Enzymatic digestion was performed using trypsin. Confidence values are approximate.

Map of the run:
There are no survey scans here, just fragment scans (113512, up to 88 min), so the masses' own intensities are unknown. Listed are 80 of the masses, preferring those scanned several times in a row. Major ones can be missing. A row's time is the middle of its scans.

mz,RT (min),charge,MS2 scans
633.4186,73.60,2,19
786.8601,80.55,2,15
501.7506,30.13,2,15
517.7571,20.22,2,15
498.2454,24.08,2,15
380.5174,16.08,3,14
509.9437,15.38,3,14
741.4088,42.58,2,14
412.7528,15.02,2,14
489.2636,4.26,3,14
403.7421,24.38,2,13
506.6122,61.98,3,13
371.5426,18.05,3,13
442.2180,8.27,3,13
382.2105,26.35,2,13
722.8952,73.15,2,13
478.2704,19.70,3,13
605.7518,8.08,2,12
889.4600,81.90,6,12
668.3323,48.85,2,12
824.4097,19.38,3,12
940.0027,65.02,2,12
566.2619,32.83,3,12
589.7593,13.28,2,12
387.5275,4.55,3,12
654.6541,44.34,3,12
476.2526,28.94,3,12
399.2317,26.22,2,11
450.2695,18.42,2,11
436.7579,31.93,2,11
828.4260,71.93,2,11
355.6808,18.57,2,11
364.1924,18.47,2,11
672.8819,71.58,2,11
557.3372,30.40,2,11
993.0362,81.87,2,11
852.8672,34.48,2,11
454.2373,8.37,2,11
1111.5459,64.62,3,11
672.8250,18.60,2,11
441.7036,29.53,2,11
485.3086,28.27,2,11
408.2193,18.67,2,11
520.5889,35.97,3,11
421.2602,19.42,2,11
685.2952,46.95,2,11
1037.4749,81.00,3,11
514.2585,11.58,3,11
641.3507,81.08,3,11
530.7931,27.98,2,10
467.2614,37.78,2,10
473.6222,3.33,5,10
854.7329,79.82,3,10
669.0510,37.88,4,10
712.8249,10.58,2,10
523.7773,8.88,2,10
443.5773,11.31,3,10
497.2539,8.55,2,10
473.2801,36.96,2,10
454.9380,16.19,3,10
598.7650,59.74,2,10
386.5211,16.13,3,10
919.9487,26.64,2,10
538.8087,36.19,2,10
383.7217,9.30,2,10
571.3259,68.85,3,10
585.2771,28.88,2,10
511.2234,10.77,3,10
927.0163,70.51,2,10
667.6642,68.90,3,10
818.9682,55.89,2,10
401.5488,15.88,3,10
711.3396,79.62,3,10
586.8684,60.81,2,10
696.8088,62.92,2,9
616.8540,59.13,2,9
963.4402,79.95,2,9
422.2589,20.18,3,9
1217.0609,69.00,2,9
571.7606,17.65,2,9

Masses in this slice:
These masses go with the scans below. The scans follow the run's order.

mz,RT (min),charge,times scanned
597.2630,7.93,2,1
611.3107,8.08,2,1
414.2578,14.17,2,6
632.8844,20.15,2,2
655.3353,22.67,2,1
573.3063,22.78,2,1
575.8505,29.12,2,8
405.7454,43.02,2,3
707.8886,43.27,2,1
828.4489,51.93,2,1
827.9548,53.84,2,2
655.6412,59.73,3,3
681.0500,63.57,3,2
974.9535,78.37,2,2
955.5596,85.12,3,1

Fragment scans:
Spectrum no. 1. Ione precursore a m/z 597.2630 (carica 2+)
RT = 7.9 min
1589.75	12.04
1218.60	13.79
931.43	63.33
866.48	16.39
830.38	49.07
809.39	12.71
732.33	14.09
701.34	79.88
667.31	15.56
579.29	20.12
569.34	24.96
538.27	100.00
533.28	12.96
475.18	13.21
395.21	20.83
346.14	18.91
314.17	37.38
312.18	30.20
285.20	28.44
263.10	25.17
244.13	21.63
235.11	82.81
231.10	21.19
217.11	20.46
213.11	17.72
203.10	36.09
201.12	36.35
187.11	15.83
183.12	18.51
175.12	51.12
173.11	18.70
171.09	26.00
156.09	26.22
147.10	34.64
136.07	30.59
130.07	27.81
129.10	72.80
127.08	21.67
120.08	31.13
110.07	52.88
Candidate: DFTEYPEHR
Match confidence: 0.99
Explained peaks: y4 538.27 | a2 235.11 | y5 701.34 | y7 931.43 | immonium H 110.07 | y1 175.12 | y6 830.38 | int TE-CO 203.10 | immonium F 120.08 | immonium Y 136.07 | y2 312.18 | b2 263.10 | int TE 231.10 | b3-H2O 346.14 | b4-H2O 475.18

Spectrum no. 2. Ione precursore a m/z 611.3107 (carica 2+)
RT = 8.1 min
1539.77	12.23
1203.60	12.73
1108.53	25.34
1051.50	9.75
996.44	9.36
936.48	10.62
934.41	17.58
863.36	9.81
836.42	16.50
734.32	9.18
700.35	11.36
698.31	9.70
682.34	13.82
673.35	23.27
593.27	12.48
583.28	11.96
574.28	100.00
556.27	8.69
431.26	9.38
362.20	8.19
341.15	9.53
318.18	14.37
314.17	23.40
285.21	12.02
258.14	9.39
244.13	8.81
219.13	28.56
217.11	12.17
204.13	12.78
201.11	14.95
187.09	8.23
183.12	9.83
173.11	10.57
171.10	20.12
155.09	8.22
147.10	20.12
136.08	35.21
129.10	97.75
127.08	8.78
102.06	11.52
Candidate: LGGGTYVPDQSK
Match confidence: 0.95
Explained peaks: y5 574.28 | y1-H2O 129.10 | immonium Y 136.08 | y11 1108.53 | y6 673.35 | y7 836.42 | y10 1051.50 | int PDQ 341.15 | y5-H2O 556.27 | y3 362.20

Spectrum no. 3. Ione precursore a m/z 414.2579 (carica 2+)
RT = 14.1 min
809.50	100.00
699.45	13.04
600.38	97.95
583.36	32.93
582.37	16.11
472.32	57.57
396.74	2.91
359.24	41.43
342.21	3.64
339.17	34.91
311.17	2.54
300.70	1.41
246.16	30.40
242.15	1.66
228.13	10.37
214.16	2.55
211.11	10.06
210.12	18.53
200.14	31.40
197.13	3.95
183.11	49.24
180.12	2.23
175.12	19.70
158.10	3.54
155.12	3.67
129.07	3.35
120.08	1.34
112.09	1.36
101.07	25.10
Candidate: QVQLLAR
Match confidence: 0.98
Explained peaks: y5 600.38 | y4 472.32 | y3 359.24 | b3-NH3 339.17 | y5-NH3 583.36 | a2 200.14 | y2 246.16 | a1 101.07 | y1 175.12 | b2-H2O 210.12 | y6 699.45 | b2 228.13 | b2-NH3 211.11 | y3-NH3 342.21 | int QL-CO 214.16 | int QL 242.15 | y5++ 300.70 | immonium R-NH3 112.09

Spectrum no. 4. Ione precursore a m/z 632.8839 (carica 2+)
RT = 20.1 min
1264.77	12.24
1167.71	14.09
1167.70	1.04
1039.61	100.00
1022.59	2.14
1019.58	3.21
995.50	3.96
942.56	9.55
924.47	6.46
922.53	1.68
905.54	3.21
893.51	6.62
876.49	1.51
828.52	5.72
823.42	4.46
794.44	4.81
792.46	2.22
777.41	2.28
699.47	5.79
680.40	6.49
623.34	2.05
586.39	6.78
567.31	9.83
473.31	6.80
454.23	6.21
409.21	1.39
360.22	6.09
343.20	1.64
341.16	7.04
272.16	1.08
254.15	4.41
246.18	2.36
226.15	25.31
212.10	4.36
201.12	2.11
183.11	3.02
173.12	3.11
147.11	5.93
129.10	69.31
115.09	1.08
Candidate: PKPNELLINVK
Match confidence: 0.50
Alternatives: PKPNEILINVK [0.50]
Explained peaks (first sequence): y9 1039.61 | y1-H2O 129.10 | b2 226.15 | y10 1167.71 | p 1264.77 | int PNELL 567.31 | y8 942.56 | y4 473.31 | y5 586.39 | int PNELLI 680.40 | int PNEL 454.23 | y3 360.22 | y1 147.11 | y6 699.47 | y7 828.52 | int PN 212.10 | b9 1019.58 | b8 905.54 | y2 246.18 | b7 792.46 | y9-NH3 1022.59 | y3-NH3 343.20

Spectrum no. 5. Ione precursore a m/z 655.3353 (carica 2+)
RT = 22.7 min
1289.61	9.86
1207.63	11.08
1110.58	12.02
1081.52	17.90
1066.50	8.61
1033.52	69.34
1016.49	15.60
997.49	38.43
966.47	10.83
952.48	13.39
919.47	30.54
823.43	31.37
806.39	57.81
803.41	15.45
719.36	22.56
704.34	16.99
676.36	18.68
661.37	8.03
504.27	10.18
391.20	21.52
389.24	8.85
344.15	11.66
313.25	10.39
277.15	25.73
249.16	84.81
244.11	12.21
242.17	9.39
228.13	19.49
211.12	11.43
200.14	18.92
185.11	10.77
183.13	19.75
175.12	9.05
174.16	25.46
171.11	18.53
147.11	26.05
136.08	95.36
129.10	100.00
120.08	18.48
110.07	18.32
Candidate: YINLSSQDLEK
Match confidence: 0.99
Explained peaks: y1-H2O 129.10 | immonium Y 136.08 | a2 249.16 | y9 1033.52 | b7 806.39 | y8 919.47 | y1 147.11 | y6 719.36 | b3 391.20 | int IN 228.13 | b9-H2O 1016.49 | y4 504.27 | y3 389.24

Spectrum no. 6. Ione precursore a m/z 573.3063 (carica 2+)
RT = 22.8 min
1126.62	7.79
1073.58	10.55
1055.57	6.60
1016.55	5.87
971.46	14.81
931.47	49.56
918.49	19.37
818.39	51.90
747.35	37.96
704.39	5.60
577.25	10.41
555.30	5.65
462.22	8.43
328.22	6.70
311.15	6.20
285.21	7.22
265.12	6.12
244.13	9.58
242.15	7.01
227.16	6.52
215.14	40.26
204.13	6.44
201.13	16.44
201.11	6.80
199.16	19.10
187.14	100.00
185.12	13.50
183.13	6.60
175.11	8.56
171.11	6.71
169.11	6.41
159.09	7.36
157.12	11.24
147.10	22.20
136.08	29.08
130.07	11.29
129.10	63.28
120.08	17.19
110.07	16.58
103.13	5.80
Candidate: TIIAGLDEEGK
Match confidence: 0.99
Explained peaks: a2 187.14 | y8 818.39 | y9 931.47 | b2 215.14 | y7 747.35 | y5 577.25 | y4 462.22 | int IAG 242.15 | y2 204.13

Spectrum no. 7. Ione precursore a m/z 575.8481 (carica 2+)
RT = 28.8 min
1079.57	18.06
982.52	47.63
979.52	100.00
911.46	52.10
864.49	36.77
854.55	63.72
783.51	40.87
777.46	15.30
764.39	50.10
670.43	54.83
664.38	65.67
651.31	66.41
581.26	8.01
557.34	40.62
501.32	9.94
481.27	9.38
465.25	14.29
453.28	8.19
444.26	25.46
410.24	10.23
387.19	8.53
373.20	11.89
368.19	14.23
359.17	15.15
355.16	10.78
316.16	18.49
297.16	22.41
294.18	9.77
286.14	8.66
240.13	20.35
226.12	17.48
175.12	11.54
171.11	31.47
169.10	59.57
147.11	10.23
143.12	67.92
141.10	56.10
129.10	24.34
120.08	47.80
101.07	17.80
Candidate: APQALILAPTR
Match confidence: 0.99
Explained peaks: y8 854.55 | b2 169.10 | a2 141.10 | y6 670.43 | y7 783.51 | y5 557.34 | y4 444.26 | b3 297.16 | immonium Q 101.07 | b4 368.19 | y1 175.12 | int PQAL 410.24 | b5 481.27 | a5 453.28
Probably mixed in: AVDSIYQVVR (2+, m/z 575.32): b2 171.11 | b3 286.14 | y5 664.38 | y6 777.46 | y7 864.49 | y8 979.52

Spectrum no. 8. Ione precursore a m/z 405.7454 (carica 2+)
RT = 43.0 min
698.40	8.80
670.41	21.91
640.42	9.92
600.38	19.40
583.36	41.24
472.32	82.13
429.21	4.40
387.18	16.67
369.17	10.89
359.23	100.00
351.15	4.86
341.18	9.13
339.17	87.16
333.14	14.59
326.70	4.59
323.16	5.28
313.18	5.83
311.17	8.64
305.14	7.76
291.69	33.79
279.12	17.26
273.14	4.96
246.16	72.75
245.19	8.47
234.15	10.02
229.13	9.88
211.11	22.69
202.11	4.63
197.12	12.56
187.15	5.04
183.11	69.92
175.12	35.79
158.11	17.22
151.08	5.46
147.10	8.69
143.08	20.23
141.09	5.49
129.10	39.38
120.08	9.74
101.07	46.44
Relative to scan 3, the neutral mass is about 17.02 Da lighter. Recurring here: scan 3's y1, y2, y4 and y5. Shifted by that mass: that scan's b2 to 211.11.
Candidate: [Gln->pyro-Glu]-QVQLLAR
Match confidence: 0.90
Explained peaks: b3 339.17 | y4 472.32 | y2 246.16 | a2 183.11 | immonium Q 101.07 | y5-NH3 583.36 | y1 175.12 | b2 211.11 | y5 600.38 | y2-NH3 229.13 | a3 311.17

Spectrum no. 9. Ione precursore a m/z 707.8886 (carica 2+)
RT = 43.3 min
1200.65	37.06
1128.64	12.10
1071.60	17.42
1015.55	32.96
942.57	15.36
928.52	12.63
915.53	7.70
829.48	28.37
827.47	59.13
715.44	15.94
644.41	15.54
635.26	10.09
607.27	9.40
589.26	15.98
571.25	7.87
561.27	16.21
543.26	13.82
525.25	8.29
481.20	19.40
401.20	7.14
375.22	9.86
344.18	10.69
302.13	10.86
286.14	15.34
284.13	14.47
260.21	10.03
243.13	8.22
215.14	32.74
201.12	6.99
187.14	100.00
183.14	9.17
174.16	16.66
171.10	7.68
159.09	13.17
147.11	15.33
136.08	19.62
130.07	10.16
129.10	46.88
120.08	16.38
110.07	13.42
Candidate: TIEEINAGIVDIK
Match confidence: 0.90
Explained peaks: a2 187.14 | y11 1200.65 | b2 215.14 | y8 829.48 | y10 1071.60 | y7 715.44 | y9 942.57 | b3 344.18 | y3 375.22

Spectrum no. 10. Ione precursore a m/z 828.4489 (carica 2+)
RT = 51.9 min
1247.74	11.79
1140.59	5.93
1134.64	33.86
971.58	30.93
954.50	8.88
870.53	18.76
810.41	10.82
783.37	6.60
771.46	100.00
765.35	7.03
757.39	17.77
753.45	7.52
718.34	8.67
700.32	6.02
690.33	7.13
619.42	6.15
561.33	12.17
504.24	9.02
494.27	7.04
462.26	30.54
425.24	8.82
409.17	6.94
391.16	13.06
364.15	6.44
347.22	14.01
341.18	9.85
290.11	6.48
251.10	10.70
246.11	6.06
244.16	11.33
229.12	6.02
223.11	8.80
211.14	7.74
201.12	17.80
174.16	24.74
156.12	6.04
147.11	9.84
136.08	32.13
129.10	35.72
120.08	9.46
Candidate: YSGTLYTVPLVN[Deamidated]SLK
Match confidence: 0.99
Explained peaks: y7 771.46 | y1-H2O 129.10 | y10 1134.64 | immonium Y 136.08 | y9 971.58 | y4 462.26 | y8 870.53 | b4-H2O 391.16 | y5 561.33 | b2 251.10 | y1 147.11 | b5-H2O 504.24 | int PLVN[Deamidated] 425.24 | a2 223.11 | int PL 211.14 | y7-H2O 753.45 | b4 409.17 | b3-H2O 290.11 | int SGT 246.11

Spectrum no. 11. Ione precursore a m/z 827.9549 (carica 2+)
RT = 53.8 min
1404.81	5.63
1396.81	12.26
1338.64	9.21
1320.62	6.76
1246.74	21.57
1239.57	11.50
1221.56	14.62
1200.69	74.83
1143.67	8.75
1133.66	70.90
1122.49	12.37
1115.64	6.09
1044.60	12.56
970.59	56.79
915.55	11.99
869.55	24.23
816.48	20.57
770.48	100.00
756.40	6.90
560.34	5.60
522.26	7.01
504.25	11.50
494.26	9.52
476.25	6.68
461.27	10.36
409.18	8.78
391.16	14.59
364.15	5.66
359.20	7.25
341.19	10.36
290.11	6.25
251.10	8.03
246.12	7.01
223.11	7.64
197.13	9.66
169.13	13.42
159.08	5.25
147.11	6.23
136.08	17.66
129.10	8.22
Compared with scan 10, this peptide measures about 0.99 Da lighter. Shared peaks include scan 10's b2 and y1. Moved by the same mass: that scan's y4 to 461.27, y5 to 560.34, y7 to 770.48, y8 to 869.55, y9 to 970.59.
Candidate: YSGTLYTVPLVNSLK
Match confidence: 0.99
Explained peaks: y7 770.48 | y10 1133.66 | y9 970.59 | y8 869.55 | y11 1246.74 | immonium Y 136.08 | b4-H2O 391.16 | int VP-CO 169.13 | b5-H2O 504.25 | y4 461.27 | int VP 197.13 | a5 494.26 | y1-H2O 129.10 | b2 251.10 | a2 223.11 | b5 522.26 | b3-H2O 290.11 | y1 147.11 | y10-H2O 1115.64 | y13 1404.81 | y5 560.34

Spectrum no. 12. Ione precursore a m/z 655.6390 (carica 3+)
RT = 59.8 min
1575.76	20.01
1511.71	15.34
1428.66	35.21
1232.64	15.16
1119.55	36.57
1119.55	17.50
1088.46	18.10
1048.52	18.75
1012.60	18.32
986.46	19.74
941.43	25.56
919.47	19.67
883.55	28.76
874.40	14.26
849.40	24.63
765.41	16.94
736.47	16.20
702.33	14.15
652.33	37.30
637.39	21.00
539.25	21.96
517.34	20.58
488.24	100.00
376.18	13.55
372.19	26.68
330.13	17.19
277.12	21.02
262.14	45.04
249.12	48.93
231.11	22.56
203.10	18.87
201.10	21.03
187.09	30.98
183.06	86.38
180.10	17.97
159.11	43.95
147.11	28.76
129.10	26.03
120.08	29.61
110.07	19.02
Candidate: EFLM[Oxidation]AEIEHFVDPEDK
Match confidence: 0.90
Explained peaks: y4 488.24 | a2 249.12 | y2 262.14 | y12 1428.66 | immonium F 120.08 | y1 147.11 | b3-H2O 372.19 | y7 849.40 | y8 986.46 | immonium H 110.07 | y13-CH4SO 1511.71 | y6 702.33

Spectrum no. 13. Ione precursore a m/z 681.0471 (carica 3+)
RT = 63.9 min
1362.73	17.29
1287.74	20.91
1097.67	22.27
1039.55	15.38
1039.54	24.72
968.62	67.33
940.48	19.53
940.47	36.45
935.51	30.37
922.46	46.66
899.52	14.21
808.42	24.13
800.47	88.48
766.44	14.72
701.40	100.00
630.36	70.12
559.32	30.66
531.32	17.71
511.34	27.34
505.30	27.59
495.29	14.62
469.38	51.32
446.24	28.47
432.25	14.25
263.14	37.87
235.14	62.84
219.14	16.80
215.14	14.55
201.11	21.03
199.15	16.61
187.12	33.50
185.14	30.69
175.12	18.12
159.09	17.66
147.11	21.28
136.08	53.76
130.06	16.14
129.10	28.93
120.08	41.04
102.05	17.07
Candidate: AIPAINVTSSSTVVAALEAAR
Match confidence: 0.90
Explained peaks: y7 701.40 | y8 800.47 | y6 630.36 | y5 559.32 | y4 446.24 | y1 175.12 | y14 1362.73 | immonium E 102.05 | int PAINV 495.29 | y9 899.52

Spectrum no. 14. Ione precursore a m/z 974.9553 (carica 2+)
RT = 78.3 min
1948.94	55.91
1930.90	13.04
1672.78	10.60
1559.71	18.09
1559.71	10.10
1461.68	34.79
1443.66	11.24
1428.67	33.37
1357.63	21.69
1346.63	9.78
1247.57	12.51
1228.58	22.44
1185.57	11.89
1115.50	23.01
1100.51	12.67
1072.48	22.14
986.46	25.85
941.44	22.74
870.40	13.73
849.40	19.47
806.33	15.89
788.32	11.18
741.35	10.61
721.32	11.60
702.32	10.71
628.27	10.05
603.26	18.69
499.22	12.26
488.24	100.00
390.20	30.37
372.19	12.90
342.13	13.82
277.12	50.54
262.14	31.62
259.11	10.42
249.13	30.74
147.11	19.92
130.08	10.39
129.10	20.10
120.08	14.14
Relative to scan 12, this peptide measures about 16.00 Da lighter. The peaks in common include that scan's y1, y2, y4, y6, y7, y8 and y12.
Candidate: EFLMAEIEHFVDPEDK
Match confidence: 0.99
Explained peaks: y4 488.24 | b2 277.12 | b12 1461.68 | y12 1428.67 | y2 262.14 | a2 249.13 | b3 390.20 | y8 986.46 | y9 1115.50 | y10 1228.58 | y11 1357.63 | y1 147.11 | y7 849.40 | y5 603.26 | immonium F 120.08 | int DPE 342.13 | b3-H2O 372.19 | b9 1100.51 | b10 1247.57 | b6 721.32 | b12-H2O 1443.66 | y6 702.32 | y14 1672.78 | b2-H2O 259.11 | y13 1559.71

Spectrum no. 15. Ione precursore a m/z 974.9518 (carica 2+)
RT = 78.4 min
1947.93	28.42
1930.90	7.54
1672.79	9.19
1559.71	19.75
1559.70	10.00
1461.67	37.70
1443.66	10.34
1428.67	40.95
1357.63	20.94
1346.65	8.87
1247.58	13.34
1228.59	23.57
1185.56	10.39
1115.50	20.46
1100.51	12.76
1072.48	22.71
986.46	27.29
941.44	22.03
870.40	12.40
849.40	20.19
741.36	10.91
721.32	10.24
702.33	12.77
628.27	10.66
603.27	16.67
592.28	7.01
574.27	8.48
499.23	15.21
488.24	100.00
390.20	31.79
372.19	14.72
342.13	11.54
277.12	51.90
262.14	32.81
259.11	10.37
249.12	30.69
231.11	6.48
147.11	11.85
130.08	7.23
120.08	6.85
The same precursor as scan 14 and at about the same time. Recurring here: scan 14's y7, y8, y9, y10, y11, y12, y13 and y14.
Candidate: EFLMAEIEHFVDPEDK
Match confidence: 0.99
Explained peaks: y4 488.24 | b2 277.12 | y12 1428.67 | b12 1461.67 | y2 262.14 | b3 390.20 | a2 249.12 | y8 986.46 | y10 1228.59 | y11 1357.63 | y9 1115.50 | y7 849.40 | y13 1559.71 | y5 603.27 | int HFVD 499.23 | b3-H2O 372.19 | b10 1247.58 | y6 702.33 | b9 1100.51 | y1 147.11 | int DPE 342.13 | b2-H2O 259.11 | b12-H2O 1443.66 | b6 721.32 | y14 1672.79 | b11 1346.65 | b5-H2O 574.27 | b5 592.28 | immonium F 120.08

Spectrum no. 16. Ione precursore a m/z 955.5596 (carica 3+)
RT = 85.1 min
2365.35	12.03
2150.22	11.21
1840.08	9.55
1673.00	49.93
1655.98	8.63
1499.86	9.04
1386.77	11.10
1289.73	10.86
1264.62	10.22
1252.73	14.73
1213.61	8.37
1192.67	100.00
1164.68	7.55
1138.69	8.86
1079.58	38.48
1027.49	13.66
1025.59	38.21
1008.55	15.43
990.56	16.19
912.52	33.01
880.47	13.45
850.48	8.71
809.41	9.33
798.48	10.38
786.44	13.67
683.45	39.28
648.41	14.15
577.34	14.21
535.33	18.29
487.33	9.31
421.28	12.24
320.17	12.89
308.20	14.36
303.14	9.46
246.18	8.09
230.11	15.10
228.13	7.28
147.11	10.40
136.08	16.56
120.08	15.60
Candidate: TQLTSLVHQALPPILNLINDPVLQVK
Match confidence: 0.99
Explained peaks: b11 1192.67 | y15 1673.00 | y6 683.45 | b10 1079.58 | y9 1025.59 | y8 912.52 | int PPILN 535.33 | b9 1008.55 | b2 230.11 | y11 1252.73 | int LPP 308.20 | int PPILNL 648.41 | b13 1386.77 | b12 1289.73 | y1 147.11 | y7 798.48 | b17 1840.08 | y4 487.33 | b14 1499.86 | y10 1138.69 | y15-NH3 1655.98 | y2 246.18 | a11 1164.68

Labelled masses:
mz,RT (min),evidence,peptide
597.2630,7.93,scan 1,DFTEYPEHR
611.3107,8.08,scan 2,LGGGTYVPDQSK
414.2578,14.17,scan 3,QVQLLAR
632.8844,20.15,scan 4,PKPNELLINVK (I or L uncertain)
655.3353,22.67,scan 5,YINLSSQDLEK
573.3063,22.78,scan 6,TIIAGLDEEGK
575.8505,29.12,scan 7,APQALILAPTR
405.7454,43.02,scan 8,[Gln->pyro-Glu]-QVQLLAR
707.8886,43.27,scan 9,TIEEINAGIVDIK
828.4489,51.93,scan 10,YSGTLYTVPLVN[Deamidated]SLK
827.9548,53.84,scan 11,YSGTLYTVPLVNSLK
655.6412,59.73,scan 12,EFLM[Oxidation]AEIEHFVDPEDK
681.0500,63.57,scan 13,AIPAINVTSSSTVVAALEAAR
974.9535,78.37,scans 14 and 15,EFLMAEIEHFVDPEDK
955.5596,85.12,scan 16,TQLTSLVHQALPPILNLINDPVLQVK